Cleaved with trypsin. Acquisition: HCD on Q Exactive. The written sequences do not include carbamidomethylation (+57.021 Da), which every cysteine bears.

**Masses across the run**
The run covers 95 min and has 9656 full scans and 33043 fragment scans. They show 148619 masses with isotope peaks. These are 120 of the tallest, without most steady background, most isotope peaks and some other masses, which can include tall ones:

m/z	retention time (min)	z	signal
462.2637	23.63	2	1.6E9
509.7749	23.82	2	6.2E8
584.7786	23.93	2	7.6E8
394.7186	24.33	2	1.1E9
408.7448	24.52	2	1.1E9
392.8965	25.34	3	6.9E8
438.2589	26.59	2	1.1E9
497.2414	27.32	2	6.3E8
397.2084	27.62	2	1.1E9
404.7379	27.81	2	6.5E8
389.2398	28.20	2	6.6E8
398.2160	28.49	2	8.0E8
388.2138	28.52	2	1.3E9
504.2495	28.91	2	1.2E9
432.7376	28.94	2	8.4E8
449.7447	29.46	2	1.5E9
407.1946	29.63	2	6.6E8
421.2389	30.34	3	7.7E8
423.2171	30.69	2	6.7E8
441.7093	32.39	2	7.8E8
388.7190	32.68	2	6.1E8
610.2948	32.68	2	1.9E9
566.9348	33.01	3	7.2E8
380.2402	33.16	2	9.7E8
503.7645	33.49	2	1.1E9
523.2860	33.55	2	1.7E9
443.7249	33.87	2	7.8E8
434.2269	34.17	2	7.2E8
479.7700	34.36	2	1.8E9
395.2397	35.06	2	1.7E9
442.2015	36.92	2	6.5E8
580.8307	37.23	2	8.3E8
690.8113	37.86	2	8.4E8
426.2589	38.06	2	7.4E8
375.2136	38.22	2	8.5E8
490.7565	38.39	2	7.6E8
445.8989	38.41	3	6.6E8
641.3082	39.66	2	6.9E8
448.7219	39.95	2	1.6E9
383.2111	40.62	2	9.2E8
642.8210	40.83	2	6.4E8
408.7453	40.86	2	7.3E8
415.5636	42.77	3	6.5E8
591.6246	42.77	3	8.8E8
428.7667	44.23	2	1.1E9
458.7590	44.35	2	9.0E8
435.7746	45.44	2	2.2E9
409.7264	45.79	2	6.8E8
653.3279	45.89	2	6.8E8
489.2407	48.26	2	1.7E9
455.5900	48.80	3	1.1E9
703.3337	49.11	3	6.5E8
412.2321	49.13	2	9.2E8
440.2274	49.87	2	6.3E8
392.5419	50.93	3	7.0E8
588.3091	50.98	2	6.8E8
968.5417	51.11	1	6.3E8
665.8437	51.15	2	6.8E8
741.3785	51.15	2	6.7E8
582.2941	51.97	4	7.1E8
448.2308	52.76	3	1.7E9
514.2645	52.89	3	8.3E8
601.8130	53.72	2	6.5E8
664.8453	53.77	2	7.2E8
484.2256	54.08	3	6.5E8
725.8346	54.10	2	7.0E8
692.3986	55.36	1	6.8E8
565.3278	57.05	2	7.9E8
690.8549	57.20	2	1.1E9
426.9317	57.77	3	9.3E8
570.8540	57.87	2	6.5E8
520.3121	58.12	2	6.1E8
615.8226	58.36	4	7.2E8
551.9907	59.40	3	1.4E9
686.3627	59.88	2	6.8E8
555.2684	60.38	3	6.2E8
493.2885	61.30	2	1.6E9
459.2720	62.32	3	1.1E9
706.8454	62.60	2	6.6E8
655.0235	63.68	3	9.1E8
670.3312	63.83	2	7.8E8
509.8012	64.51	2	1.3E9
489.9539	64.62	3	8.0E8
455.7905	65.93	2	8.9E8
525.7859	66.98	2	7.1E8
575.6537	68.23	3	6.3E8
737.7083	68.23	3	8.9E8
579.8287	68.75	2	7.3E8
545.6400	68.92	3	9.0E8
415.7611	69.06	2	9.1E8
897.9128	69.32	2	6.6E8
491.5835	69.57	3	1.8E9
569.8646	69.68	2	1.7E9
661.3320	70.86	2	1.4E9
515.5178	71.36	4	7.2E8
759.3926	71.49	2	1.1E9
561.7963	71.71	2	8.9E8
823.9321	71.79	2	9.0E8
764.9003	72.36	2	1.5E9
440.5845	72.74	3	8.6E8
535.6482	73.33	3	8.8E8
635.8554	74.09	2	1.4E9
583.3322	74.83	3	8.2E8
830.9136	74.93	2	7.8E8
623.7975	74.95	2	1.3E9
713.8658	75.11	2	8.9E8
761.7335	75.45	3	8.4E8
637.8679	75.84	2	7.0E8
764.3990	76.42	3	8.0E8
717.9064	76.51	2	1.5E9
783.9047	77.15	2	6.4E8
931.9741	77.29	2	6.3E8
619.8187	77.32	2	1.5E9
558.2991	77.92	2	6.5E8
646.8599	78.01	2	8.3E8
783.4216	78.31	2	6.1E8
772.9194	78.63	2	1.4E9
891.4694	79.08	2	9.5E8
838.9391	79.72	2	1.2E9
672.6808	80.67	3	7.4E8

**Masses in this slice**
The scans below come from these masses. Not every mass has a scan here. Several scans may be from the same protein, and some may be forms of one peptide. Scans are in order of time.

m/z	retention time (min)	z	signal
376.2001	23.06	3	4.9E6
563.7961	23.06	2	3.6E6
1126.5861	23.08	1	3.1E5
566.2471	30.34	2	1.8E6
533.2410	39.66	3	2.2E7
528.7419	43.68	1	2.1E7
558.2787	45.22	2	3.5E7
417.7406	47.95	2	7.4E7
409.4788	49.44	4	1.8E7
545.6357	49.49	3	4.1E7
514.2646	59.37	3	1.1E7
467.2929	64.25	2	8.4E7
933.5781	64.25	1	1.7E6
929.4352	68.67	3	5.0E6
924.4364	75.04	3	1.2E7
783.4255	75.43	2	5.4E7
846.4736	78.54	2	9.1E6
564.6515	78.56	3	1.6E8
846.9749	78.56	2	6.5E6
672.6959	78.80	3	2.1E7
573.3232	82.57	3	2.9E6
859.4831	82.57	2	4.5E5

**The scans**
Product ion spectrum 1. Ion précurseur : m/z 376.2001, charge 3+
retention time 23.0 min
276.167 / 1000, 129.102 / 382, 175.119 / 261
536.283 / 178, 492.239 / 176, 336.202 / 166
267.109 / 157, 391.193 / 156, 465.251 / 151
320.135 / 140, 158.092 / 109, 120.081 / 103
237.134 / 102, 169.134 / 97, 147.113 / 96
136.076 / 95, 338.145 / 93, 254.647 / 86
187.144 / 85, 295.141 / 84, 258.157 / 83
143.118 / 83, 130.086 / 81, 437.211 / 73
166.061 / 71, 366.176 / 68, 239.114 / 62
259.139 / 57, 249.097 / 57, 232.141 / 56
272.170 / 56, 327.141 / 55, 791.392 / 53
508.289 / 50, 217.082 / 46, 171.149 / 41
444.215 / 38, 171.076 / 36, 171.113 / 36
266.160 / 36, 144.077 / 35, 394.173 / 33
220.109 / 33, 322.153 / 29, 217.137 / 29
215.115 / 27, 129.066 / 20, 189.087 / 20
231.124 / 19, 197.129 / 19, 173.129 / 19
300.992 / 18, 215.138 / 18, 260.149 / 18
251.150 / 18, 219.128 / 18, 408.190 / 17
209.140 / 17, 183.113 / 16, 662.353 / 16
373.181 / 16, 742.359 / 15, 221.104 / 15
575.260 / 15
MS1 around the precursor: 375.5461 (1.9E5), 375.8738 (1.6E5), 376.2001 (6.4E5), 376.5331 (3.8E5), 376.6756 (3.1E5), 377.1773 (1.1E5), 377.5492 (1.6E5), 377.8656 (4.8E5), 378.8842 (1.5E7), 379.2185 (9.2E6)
Ions assigned: y1 +R (175.119) | y2 +T (276.167) | y3 +D (391.193) | y4 +T (492.239) | y6 +AV (662.353) | y7 +E (791.392) | b3 +VVH (336.202) | b4 +E (465.251) | b5 +A (536.283) | y1-NH3 (158.092) | y2-H2O (258.157) | y2-NH3 (259.139) | y3-H2O (373.181) | a2 (171.149) | a5 (508.289) | internal-AV-CO (143.118) | internal-AV (171.113) | internal-TD-CO (189.087) | internal-VH-CO (209.140) | internal-TD (217.082) | internal-VH (237.134) | internal-HE-CO (239.114) | internal-HE-H2O (249.097) | internal-HE (267.109) | internal-HEA-H2O (320.135) | internal-HEA (338.145) | internal-VHE (366.176) | internal-VHEA (437.211)
Candidate peptides:
* VVHEAVTDTR - high, 98%

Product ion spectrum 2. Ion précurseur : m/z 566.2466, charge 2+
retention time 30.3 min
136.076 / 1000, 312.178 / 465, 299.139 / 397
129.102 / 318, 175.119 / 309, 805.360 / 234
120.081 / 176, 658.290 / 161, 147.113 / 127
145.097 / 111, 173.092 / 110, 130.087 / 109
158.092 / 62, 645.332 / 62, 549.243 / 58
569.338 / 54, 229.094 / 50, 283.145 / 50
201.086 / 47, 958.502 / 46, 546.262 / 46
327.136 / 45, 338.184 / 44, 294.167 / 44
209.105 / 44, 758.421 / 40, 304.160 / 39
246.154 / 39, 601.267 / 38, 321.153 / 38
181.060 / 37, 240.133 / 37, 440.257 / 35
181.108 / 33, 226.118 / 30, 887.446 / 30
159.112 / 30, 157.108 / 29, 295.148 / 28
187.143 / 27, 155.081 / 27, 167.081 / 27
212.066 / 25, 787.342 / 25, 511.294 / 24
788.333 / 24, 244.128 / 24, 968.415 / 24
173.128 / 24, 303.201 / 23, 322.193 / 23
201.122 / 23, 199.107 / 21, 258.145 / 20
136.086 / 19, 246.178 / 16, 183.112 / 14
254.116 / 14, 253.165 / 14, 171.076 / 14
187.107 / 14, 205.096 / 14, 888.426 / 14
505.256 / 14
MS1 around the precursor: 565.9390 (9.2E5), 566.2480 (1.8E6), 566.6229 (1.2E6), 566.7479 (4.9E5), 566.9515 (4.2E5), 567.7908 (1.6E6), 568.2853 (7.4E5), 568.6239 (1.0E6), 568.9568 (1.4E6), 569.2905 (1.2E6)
Ions assigned: y1 +R (175.119) | y2 +H (312.178) | y5 +SSN(+0.98) (601.267) | y6 +G (658.290) | y7 +F (805.360) | y8 +Y (968.415) | b2 +YY (327.136) | y1-H2O (157.108) | y1-NH3 (158.092) | y2-H2O (294.167) | y2-NH3 (295.148) | y7-H2O (787.342) | y7-NH3 (788.333) | a2 (299.139) | internal-FG (205.096) | F immonium (120.081) | Y immonium (136.076)
Candidate peptides:
* YYFGSSN(+0.98)HR - high, 99%

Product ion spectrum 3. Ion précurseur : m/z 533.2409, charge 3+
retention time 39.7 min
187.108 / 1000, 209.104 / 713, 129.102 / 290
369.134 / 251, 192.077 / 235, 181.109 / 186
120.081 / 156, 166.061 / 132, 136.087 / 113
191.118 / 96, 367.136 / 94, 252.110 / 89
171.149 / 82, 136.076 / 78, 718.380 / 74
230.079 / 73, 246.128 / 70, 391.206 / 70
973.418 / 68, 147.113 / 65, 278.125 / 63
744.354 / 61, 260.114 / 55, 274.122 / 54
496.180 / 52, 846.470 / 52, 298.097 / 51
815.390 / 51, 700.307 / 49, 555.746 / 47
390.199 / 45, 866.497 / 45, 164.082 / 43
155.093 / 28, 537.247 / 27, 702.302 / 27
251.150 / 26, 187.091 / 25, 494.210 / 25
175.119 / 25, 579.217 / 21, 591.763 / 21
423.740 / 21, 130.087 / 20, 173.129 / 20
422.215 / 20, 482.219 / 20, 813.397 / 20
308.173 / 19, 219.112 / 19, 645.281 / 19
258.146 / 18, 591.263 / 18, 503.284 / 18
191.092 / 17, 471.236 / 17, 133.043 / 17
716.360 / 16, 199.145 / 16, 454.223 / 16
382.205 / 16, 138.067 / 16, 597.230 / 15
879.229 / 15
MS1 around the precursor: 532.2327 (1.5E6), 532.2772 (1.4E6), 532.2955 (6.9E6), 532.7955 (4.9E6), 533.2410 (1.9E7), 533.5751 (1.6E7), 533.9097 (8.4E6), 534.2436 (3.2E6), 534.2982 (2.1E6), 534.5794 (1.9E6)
Ions assigned: y2 +PA (187.108) | b2 +AH (209.104) | b3 +C (369.134) | b4 +I (482.219) | b5 +Y (645.281) | b6 +G (702.302) | b7 +L (815.390) | b10++ +HND (591.263) | b2-H2O (191.092) | a2 (181.109) | a4 (454.223) | internal-ND (230.079) | internal-CI-CO (246.128) | internal-LH (251.150) | internal-HN (252.110) | internal-CI (274.122) | internal-HC (298.097) | internal-GLH (308.173) | internal-HND (367.136) | internal-GLHN (422.215) | internal-YGLH (471.236) | internal-CIYG (494.210) | internal-HNDE (496.180) | C(cam) immonium (133.043) | Y immonium (136.076) | b10++ M+1 (591.763)
Candidate peptides:
* AHCIYGLHNDETPA - high, 99%

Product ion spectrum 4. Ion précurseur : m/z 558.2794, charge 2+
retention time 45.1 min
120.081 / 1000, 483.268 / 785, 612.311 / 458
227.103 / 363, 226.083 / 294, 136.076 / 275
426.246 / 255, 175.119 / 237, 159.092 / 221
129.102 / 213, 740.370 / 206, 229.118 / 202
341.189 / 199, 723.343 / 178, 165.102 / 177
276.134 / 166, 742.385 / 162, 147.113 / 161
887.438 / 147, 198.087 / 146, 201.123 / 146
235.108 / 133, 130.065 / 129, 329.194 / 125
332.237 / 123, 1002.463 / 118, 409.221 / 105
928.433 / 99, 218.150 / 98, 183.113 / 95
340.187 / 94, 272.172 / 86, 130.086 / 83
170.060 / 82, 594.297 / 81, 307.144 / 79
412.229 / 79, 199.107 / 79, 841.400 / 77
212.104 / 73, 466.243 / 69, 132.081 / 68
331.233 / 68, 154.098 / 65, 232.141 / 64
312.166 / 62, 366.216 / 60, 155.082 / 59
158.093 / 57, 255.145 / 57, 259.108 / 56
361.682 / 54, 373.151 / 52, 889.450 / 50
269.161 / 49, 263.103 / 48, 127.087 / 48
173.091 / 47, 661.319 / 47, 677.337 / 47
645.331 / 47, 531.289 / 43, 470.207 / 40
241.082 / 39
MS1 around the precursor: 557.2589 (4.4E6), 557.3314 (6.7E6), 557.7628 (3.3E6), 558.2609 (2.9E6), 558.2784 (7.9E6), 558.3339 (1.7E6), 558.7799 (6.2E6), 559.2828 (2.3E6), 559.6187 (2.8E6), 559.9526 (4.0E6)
Ions assigned: y1 +R (175.119) | y2 +G (232.141) | y3 +P (329.194) | y4 +P (426.246) | y5 +G (483.268) | y6 +E (612.311) | y7 +Q (740.370) | y8 +F (887.438) | y9 +D (1002.463) | b2 +LD (229.118) | y1-NH3 (158.093) | y3-NH3 (312.166) | y4-NH3 (409.221) | y5-NH3 (466.243) | y6-H2O (594.297) | y7-NH3 (723.343) | y7-H2O++ (361.682) | a2 (201.123) | internal-GP-CO (127.087) | internal-GP (155.082) | internal-DF-CO (235.108) | internal-DF (263.103) | internal-FQ (276.134) | F immonium (120.081)
Candidate peptides:
* LDFQEGPPGR - high, 99%

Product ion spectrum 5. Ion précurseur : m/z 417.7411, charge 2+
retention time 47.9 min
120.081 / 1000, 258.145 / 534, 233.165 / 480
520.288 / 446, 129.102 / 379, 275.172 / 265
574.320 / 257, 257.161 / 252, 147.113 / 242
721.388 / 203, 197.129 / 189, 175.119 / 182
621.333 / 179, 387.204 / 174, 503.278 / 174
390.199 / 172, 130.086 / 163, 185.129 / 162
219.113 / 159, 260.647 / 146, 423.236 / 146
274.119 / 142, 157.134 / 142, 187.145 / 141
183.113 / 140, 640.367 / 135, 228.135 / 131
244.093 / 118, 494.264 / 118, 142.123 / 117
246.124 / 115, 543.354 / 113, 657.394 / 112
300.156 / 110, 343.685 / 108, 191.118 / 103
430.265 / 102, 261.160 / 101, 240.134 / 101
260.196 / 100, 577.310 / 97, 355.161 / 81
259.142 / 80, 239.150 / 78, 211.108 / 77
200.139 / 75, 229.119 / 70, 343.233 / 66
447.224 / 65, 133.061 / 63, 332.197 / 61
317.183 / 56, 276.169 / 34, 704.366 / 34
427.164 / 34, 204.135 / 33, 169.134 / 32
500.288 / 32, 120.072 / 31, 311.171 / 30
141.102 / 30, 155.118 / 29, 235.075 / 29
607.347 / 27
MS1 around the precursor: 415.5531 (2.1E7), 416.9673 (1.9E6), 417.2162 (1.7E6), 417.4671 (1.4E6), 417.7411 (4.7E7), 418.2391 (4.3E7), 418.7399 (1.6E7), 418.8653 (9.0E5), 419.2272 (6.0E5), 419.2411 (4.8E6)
Ions assigned: y1 +K (147.113) | y2 +Q (275.172) | y3 +D (390.199) | y4 +L (503.278) | y5 +A (574.320) | y6 +F (721.388) | b2 +IF (261.160) | b3 +A (332.197) | y1-H2O (129.102) | y1-NH3 (130.086) | y2-H2O (257.161) | y2-NH3 (258.145) | y6-NH3 (704.366) | a2 (233.165) | internal-ALD (300.156) | internal-FALD (447.224) | F immonium (120.081)
Candidate peptides:
* IFALDQK - high, 99%

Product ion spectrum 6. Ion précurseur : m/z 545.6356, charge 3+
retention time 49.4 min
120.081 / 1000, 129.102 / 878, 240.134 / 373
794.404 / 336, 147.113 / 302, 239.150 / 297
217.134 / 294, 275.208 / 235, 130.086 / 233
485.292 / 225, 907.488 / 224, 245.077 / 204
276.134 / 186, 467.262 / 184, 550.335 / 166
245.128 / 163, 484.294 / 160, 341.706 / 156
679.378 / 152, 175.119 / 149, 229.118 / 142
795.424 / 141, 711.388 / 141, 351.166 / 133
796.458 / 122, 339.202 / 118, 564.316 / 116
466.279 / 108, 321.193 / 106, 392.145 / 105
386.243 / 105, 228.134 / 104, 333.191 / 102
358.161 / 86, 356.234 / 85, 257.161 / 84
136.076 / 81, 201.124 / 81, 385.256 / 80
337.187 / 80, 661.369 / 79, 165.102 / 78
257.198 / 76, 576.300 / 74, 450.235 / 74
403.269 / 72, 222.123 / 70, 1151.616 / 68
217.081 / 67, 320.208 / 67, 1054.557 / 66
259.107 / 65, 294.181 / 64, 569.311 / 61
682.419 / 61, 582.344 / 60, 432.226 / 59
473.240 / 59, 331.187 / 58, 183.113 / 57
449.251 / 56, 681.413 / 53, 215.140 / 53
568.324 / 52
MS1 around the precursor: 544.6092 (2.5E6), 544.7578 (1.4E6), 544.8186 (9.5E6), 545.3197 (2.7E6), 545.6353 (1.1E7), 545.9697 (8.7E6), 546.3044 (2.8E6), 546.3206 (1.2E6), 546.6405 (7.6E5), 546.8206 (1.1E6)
Ions assigned: y1 +K (147.113) | y2 +K (275.208) | y3 +Q (403.269) | y4 +F (550.335) | y5 +E (679.378) | y6 +D (794.404) | y7 +L (907.488) | y8 +F (1054.557) | y9 +P (1151.616) | b2 +QK (257.161) | y1-H2O (129.102) | y1-NH3 (130.086) | y2-H2O (257.198) | y3-H2O (385.256) | y3-NH3 (386.243) | y5-H2O (661.369) | y5-H2O++ (331.187) | b2-H2O (239.150) | b2-NH3 (240.134) | b2-H2O++ (120.081) | b3-NH3 (339.202) | b4-H2O (466.279) | b4-NH3 (467.262) | b5-NH3 (564.316) | b6-NH3 (711.388) | internal-LD-CO (201.124) | internal-DE-CO (217.081) | internal-PF-CO (217.134) | internal-VQ (228.134) | internal-LD (229.118) | internal-DE (245.077) | internal-PF (245.128) | internal-FQ (276.134) | internal-LDE (358.161) | internal-DEF (392.145) | internal-PFLD (473.240)
Candidate peptides:
* QKVQPFLDEFQKK - high, 99%

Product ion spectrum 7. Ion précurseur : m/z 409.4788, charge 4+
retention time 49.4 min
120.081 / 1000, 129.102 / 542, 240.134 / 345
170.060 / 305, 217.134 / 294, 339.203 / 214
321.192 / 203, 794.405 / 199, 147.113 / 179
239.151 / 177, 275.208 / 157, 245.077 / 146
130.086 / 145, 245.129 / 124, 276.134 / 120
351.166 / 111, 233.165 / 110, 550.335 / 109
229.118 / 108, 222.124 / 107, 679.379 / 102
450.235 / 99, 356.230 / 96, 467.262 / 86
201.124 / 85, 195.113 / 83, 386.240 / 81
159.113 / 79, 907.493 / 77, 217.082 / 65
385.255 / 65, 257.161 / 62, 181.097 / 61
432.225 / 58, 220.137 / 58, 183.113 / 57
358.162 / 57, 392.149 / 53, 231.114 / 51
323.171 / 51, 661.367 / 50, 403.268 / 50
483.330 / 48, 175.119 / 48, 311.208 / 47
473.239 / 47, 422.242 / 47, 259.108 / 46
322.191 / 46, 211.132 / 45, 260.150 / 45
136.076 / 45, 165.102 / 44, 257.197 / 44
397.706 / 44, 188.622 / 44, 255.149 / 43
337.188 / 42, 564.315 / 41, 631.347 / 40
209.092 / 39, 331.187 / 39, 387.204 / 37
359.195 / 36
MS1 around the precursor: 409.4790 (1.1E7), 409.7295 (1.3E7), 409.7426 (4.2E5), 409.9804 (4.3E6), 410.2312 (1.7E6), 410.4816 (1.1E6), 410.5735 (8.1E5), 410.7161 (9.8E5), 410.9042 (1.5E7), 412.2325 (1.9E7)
The same neutral mass as scan 6, in a different charge state and at about the same time. The peaks in common include scan 6's b2, y1, y2, y3, y4, y5, y6 and y7.
Ions assigned: y1 +K (147.113) | y2 +K (275.208) | y3 +Q (403.268) | y4 +F (550.335) | y5 +E (679.379) | y6 +D (794.405) | y6++ (397.706) | y7 +L (907.493) | b2 +QK (257.161) | b3 +V (356.230) | y1-H2O (129.102) | y1-NH3 (130.086) | y2-H2O (257.197) | y3-H2O (385.255) | y3-NH3 (386.240) | y5-H2O (661.367) | y5-H2O++ (331.187) | b2-H2O (239.151) | b2-NH3 (240.134) | b2-H2O++ (120.081) | b3-NH3 (339.203) | b4-NH3 (467.262) | b5-NH3 (564.315) | internal-LD-CO (201.124) | internal-DE-CO (217.082) | internal-PF-CO (217.134) | internal-LD (229.118) | internal-DE (245.077) | internal-PF (245.129) | internal-FQ (276.134) | internal-LDE (358.162) | internal-DEF (392.149) | internal-PFLD (473.239)
Candidate peptides:
* QKVQPFLDEFQKK - high, 99%

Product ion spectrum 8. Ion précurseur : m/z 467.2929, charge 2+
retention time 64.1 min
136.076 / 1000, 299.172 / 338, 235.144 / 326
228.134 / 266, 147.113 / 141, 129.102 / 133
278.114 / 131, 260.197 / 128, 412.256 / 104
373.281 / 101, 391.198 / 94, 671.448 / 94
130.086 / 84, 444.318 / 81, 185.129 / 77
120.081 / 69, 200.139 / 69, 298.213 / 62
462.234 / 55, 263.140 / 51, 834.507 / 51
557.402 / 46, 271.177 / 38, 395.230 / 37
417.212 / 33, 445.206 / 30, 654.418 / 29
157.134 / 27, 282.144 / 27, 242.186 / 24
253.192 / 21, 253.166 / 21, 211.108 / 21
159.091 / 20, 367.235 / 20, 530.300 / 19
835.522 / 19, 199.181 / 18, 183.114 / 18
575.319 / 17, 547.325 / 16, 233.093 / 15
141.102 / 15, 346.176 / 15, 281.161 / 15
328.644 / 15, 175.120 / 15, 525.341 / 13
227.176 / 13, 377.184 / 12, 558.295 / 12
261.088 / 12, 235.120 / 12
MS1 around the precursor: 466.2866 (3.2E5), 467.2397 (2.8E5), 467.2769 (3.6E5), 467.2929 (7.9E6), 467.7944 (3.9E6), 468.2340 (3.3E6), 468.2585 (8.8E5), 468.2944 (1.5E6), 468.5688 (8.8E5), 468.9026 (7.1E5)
Ions assigned: y1 +K (147.113) | y2 +L (260.197) | y3 +L (373.281) | y4 +A (444.318) | y5 +L (557.402) | y6 +N (671.448) | y7 +Y (834.507) | b2 +VY (263.140) | b3 +N (377.184) | y1-H2O (129.102) | y1-NH3 (130.086) | y2-H2O (242.186) | y6-NH3 (654.418) | a2 (235.144) | internal-LA-CO (157.134) | internal-LA (185.129) | internal-LL-CO (199.181) | internal-NL-CO (200.139) | internal-LL (227.176) | internal-NL (228.134) | internal-YN (278.114) | internal-LAL (298.213) | internal-NLA (299.172) | internal-YNL (391.198) | internal-NLAL (412.256) | internal-YNLA (462.234) | Y immonium (136.076)
Candidate peptides:
* VYNLALLK - high, 99%

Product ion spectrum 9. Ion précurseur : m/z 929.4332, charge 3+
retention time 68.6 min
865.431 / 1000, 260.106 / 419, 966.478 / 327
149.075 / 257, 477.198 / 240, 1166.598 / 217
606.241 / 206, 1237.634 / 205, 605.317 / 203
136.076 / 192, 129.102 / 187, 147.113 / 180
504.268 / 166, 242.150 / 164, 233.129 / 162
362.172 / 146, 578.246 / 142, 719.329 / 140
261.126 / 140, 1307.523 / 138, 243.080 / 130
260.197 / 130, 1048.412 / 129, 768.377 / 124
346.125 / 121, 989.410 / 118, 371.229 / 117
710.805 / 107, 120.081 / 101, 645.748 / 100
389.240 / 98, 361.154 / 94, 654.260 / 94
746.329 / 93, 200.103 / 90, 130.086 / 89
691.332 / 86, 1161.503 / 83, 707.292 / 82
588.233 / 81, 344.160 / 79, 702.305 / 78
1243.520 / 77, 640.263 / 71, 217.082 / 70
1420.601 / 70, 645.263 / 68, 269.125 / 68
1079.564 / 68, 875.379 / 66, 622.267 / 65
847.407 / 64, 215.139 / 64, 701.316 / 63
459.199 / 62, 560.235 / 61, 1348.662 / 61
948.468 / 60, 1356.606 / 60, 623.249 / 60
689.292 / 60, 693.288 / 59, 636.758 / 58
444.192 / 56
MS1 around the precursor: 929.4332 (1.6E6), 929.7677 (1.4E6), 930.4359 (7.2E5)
Ions assigned: y1 +K (147.113) | y2 +L (260.197) | y3 +E (389.240) | y4 +D (504.268) | y5 +T (605.317) | y6 +Y (768.377) | y7 +P (865.431) | y8 +T (966.478) | y9 +L (1079.564) | y10 +S (1166.598) | y11 +A (1237.634) | b2 +MQ (260.106) | b3 +T (361.154) | b6 +TFH (746.329) | b7 +E (875.379) | b8 +N (989.410) | b11 +M(+15.99)GN (1307.523) | b11++ (654.260) | b12 +L (1420.601) | b12++ (710.805) | y1-H2O (129.102) | y1-NH3 (130.086) | y3-H2O (371.229) | y8-H2O (948.468) | y12-NH3 (1348.662) | b2-NH3 (243.080) | b4-H2O (444.192) | b10-H2O++ (588.233) | b11-CH4SO (1243.520) | b11-H2O++ (645.263) | b11-NH3++ (645.748) | b12-CH4SO (1356.606) | internal-QA (200.103) | internal-LT (215.139) | internal-TD (217.082) | internal-PY-CO (233.129) | internal-LQ (242.150) | internal-PY (261.126) | internal-TPY-H2O (344.160) | internal-TDE (346.125) | internal-TPY (362.172) | internal-PYTD (477.198) | internal-PYTDE (606.241) | internal-PYTDEL (719.329) | F immonium (120.081) | Y immonium (136.076)
Candidate peptides:
* MQTTFHENM(+15.99)GNLQASLTPYTDELK isolated at M+1 - high, 99%

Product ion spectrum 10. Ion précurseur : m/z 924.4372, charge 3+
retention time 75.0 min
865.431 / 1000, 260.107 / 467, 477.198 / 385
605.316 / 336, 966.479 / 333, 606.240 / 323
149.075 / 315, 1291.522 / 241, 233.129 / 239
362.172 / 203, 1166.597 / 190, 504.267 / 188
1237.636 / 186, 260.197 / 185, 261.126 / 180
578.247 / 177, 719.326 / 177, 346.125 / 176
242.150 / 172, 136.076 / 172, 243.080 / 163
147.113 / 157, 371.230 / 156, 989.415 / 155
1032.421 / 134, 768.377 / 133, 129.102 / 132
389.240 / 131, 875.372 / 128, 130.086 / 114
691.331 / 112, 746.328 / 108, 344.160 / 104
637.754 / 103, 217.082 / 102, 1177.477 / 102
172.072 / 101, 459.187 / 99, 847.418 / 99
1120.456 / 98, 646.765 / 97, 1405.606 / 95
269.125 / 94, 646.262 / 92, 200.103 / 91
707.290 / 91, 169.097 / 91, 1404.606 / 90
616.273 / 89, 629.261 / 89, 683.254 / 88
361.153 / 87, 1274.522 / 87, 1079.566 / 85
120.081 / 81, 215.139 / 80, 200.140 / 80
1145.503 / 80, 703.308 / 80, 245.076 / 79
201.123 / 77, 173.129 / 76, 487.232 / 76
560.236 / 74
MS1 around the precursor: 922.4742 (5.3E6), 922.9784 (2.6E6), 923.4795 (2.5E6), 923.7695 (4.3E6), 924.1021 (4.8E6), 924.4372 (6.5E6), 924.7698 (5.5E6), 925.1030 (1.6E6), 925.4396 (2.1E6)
Ions assigned: y1 +K (147.113) | y2 +L (260.197) | y3 +E (389.240) | y4 +D (504.267) | y5 +T (605.316) | y6 +Y (768.377) | y7 +P (865.431) | y8 +T (966.479) | y9 +L (1079.566) | y10 +S (1166.597) | y11 +A (1237.636) | b2 +MQ (260.107) | b3 +T (361.153) | b6 +TFH (746.328) | b7 +E (875.372) | b8 +N (989.415) | b9 +M (1120.456) | b10 +G (1177.477) | b11 +N (1291.522) | b11++ (646.262) | b12 +L (1404.606) | y1-H2O (129.102) | y1-NH3 (130.086) | y3-H2O (371.230) | y7-H2O (847.418) | b2-NH3 (243.080) | b11-NH3++ (637.754) | internal-GN (172.072) | internal-SL-CO (173.129) | internal-QA (200.103) | internal-SL (201.123) | internal-LT (215.139) | internal-TD (217.082) | internal-PY-CO (233.129) | internal-LQ (242.150) | internal-DE (245.076) | internal-PY (261.126) | internal-TPY-H2O (344.160) | internal-TDE (346.125) | internal-TPY (362.172) | internal-PYTD (477.198) | internal-TTFH (487.232) | internal-PYTDE (606.240) | internal-PYTDEL (719.326) | F immonium (120.081) | Y immonium (136.076) | b11++ M+1 (646.765) | b12 M+1 (1405.606)
Candidate peptides:
* MQTTFHENMGNLQASLTPYTDELK isolated at M+2 - high, 99%

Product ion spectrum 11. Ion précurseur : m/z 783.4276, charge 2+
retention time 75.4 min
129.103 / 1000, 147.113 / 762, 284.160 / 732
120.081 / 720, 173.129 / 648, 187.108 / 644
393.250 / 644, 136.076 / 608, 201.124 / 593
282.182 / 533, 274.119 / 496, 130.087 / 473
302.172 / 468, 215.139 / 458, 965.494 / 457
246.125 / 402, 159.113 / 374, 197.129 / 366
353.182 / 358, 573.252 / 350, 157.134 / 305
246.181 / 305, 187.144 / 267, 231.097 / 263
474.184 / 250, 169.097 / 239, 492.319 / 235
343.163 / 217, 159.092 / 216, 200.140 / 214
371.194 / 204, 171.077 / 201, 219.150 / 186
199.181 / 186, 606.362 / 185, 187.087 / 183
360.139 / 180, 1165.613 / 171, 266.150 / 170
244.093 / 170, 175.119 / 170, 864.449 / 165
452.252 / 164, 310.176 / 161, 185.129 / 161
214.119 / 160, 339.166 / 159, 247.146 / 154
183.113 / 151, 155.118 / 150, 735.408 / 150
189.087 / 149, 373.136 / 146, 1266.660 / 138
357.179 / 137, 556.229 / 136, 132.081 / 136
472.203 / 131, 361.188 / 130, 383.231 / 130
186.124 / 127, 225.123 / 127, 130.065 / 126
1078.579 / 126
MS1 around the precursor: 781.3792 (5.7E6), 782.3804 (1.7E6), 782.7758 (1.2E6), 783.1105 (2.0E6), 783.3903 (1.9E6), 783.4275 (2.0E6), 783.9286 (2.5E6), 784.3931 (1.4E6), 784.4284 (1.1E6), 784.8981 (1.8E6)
Ions assigned: y1 +K (147.113) | y2 +V (246.181) | y3 +F (393.250) | y4 +V (492.319) | y5 +N (606.362) | y6 +E (735.408) | y7 +E (864.449) | y8 +T (965.494) | y9 +I (1078.579) | y10 +S (1165.613) | y11 +T (1266.660) | b2 +VS (187.108) | y1-H2O (129.103) | y1-NH3 (130.087) | b2-H2O (169.097) | b3-H2O (282.182) | b4-H2O (383.231) | a2 (159.113) | internal-SIT-H2O (284.160) | internal-SIT (302.172) | internal-ENV (343.163) | internal-TEE (360.139) | internal-NVF (361.188) | internal-EEN (373.136) | internal-EENV (472.203) | internal-TEEN (474.184) | F immonium (120.081)
Candidate peptides:
* VSITSITEENVFVK - high, 99%

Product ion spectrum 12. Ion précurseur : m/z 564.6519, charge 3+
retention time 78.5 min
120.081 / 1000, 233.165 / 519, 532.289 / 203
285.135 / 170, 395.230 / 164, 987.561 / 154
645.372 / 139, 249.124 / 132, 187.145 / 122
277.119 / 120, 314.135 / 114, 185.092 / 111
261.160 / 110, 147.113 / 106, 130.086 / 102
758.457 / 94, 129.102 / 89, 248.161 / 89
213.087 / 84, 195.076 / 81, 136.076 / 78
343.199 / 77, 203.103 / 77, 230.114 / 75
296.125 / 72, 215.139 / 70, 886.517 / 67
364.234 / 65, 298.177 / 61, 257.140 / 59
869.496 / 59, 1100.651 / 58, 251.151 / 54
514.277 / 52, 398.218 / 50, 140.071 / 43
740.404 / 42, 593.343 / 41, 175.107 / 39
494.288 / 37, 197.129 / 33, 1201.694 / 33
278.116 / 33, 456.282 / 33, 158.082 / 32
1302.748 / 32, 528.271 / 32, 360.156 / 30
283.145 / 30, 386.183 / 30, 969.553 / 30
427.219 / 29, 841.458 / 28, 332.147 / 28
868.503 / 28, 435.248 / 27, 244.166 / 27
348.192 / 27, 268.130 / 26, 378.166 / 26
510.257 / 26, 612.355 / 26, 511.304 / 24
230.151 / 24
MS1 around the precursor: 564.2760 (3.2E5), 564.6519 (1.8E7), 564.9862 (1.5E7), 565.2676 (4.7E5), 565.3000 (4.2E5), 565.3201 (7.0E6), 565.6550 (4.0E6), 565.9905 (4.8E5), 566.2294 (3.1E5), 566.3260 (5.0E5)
Ions assigned: y1 +K (147.113) | y2 +T (248.161) | y3 +F (395.230) | y4 +H (532.289) | y5 +L (645.372) | y6 +I (758.457) | y7 +Q (886.517) | y8 +T (987.561) | y8++ (494.288) | y9 +L (1100.651) | y10 +T (1201.694) | y11 +T (1302.748) | b2 +LF (261.160) | y1-H2O (129.102) | y1-NH3 (130.086) | y2-H2O (230.151) | y4-H2O (514.277) | y7-H2O (868.503) | y7-NH3 (869.496) | y7-NH3++ (435.248) | y8-H2O (969.553) | a2 (233.165) | internal-TT-CO (175.107) | internal-TT-H2O (185.092) | internal-TL-CO (187.145) | internal-TL-H2O (197.129) | internal-TT (203.103) | internal-TL (215.139) | internal-TQ (230.114) | internal-FT (249.124) | internal-LH (251.151) | internal-HF-CO (257.140) | internal-FE (277.119) | internal-HF (285.135) | internal-ETT-H2O (314.135) | internal-ETT (332.147) | internal-LTQ (343.199) | internal-FET-H2O (360.156) | internal-ILH (364.234) | internal-FET (378.166) | internal-HFT (386.183) | internal-LHF (398.218) | internal-LTQI (456.282) | internal-ILHF (511.304) | F immonium (120.081)
Candidate peptides:
* LFETTLTQILHFTK - high, 99%

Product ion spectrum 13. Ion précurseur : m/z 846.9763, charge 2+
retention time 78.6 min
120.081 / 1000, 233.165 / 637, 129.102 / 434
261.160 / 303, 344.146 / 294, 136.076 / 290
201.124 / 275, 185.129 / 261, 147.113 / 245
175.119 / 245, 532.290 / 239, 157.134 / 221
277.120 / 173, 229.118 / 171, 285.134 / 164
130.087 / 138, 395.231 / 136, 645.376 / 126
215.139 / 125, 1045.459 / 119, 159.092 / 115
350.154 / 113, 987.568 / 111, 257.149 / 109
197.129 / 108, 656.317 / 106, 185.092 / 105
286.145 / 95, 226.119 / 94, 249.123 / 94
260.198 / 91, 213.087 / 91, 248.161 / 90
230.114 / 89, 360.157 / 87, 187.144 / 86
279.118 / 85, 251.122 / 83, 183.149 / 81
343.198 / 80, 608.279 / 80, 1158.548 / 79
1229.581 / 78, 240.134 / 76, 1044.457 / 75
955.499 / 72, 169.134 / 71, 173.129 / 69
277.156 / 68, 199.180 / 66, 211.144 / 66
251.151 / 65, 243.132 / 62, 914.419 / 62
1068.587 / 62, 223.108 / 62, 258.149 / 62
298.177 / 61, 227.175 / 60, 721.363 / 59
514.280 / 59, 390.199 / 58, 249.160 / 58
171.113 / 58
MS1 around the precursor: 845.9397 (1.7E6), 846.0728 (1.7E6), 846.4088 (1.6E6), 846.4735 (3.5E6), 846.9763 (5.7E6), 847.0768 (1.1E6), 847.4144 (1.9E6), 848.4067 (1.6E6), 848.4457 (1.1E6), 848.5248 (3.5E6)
Ions assigned: y1 +K (147.113) | y2 +T (248.161) | y3 +F (395.231) | y4 +H (532.290) | y5 +L (645.376) | y8 +TQI (987.568) | b2 +LF (261.160) | b3 +E (390.199) | y1-H2O (129.102) | y1-NH3 (130.087) | y4-H2O (514.280) | a2 (233.165) | internal-LTQ (343.198) | F immonium (120.081)
Candidate peptides:
* LFETTLTQILHFTK isolated at M+1 - high, 99%

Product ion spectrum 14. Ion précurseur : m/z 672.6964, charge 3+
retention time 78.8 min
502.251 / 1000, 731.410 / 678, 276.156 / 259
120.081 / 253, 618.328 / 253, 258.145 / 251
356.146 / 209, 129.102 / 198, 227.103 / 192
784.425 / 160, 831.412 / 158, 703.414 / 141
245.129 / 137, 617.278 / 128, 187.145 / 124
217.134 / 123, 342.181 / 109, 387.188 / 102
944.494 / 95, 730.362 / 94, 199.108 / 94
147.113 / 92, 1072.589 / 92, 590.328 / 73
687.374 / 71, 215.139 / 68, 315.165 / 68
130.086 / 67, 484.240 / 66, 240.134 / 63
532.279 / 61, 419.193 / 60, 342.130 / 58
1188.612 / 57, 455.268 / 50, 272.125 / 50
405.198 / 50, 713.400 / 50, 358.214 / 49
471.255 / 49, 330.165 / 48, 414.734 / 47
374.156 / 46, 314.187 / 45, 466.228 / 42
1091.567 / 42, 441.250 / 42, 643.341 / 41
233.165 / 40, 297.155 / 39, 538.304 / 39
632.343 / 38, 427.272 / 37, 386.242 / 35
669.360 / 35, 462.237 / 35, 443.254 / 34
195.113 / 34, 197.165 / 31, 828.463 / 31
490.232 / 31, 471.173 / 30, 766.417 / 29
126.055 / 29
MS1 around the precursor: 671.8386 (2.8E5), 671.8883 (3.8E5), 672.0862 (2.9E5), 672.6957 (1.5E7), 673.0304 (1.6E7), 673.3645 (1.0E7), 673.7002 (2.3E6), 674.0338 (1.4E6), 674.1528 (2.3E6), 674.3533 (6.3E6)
Ions assigned: y1 +K (147.113) | y2 +E (276.156) | y3 +E (405.198) | y4 +P (502.251) | y5 +D (617.278) | y6 +L (730.362) | y7 +T (831.412) | y8 +L (944.494) | y9 +F (1091.567) | y10 +P (1188.612) | y11++ +P (643.341) | b3 +KAD (315.165) | b5 +VG (471.255) | b6 +F (618.328) | b7 +L (731.410) | b8 +P (828.463) | b8++ (414.734) | b10 +PF (1072.589) | y1-H2O (129.102) | y1-NH3 (130.086) | y2-H2O (258.145) | y3-H2O (387.188) | y4-H2O (484.240) | b3-H2O (297.155) | b4-NH3++ (199.108) | b7-H2O (713.400) | a6 (590.328) | a7 (703.414) | internal-LT-CO (187.145) | internal-PP (195.113) | internal-LT (215.139) | internal-PF-CO (217.134) | internal-PE (227.103) | internal-PF (245.129) | internal-DVG (272.125) | internal-TLD (330.165) | internal-DPE (342.130) | internal-PPF (342.181) | internal-PEE (356.146) | internal-FLP (358.214) | internal-DVGF (419.193) | internal-LTLD (443.254) | internal-FLPP (455.268) | internal-DPEE (471.173) | internal-PFLTLD (687.374) | F immonium (120.081)
Candidate peptides:
* KADVGFLPPFLTLDPEEK - high, 99%

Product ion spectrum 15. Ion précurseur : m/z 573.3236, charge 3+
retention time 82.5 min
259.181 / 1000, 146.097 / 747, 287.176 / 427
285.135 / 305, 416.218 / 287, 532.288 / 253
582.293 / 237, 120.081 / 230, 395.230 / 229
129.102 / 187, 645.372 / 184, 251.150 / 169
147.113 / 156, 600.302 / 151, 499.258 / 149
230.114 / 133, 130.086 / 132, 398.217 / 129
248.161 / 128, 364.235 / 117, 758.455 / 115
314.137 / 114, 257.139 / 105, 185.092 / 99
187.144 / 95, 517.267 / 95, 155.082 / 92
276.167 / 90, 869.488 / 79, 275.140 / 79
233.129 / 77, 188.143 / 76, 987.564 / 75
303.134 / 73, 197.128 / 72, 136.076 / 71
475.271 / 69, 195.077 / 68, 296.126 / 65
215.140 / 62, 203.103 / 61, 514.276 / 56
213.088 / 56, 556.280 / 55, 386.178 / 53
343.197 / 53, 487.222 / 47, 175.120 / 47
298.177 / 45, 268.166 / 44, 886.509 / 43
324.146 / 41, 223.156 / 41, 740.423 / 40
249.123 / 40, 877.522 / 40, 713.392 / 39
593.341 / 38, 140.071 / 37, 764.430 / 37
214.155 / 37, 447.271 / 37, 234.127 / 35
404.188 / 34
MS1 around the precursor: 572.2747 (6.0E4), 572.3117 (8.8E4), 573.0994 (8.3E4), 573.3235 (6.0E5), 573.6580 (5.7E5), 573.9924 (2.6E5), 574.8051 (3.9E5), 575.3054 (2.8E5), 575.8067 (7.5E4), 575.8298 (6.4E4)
Against scan 12, this peptide measures about 26.02 Da heavier. Shared peaks include that scan's y1, y2, y3, y4, y5, y6, y7 and y8. Shifted by that mass: that scan's b2 to 287.176.
Ions assigned: y1 +K (147.113) | y2 +T (248.161) | y3 +F (395.230) | y4 +H (532.288) | y5 +L (645.372) | y6 +I (758.455) | y7 +Q (886.509) | y8 +T (987.564) | b2 +(+26.02)-LF (287.176) | b3 +E (416.218) | b4 +T (517.267) | y1-H2O (129.102) | y1-NH3 (130.086) | y4-H2O (514.276) | y7-NH3 (869.488) | b4-H2O (499.258) | b5-H2O (600.302) | b6-H2O (713.392) | a2 (259.181) | internal-TT-H2O (185.092) | internal-TL-CO (187.144) | internal-TL-H2O (197.128) | internal-TT (203.103) | internal-TL (215.140) | internal-LH-CO (223.156) | internal-TQ (230.114) | internal-FT (249.123) | internal-LH (251.150) | internal-HF-CO (257.139) | internal-HF (285.135) | internal-LTQ (343.197) | internal-ILH (364.235) | internal-LHF (398.217) | F immonium (120.081)
Candidate peptides:
* (+26.02)-LFETTLTQILHFTK - fairly high, 90%

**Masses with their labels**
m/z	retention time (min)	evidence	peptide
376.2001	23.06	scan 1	VVHEAVTDTR
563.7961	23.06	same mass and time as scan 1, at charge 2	VVHEAVTDTR
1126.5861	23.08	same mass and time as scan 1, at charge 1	VVHEAVTDTR
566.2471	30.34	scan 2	YYFGSSN(+0.98)HR
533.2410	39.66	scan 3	AHCIYGLHNDETPA
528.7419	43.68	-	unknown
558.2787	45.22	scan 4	LDFQEGPPGR
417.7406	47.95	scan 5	IFALDQK
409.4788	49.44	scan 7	QKVQPFLDEFQKK
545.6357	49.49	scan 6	QKVQPFLDEFQKK
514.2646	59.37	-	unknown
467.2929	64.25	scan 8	VYNLALLK
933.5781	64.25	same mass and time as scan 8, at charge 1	VYNLALLK
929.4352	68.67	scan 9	MQTTFHENM(+15.99)GNLQASLTPYTDELK isolated at M+1
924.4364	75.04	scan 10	MQTTFHENMGNLQASLTPYTDELK isolated at M+2
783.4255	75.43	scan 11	VSITSITEENVFVK
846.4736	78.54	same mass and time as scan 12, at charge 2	LFETTLTQILHFTK
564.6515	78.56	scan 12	LFETTLTQILHFTK
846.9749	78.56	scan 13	LFETTLTQILHFTK isolated at M+1
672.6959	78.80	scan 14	KADVGFLPPFLTLDPEEK
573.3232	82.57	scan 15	(+26.02)-LFETTLTQILHFTK
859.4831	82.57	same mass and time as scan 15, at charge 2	(+26.02)-LFETTLTQILHFTK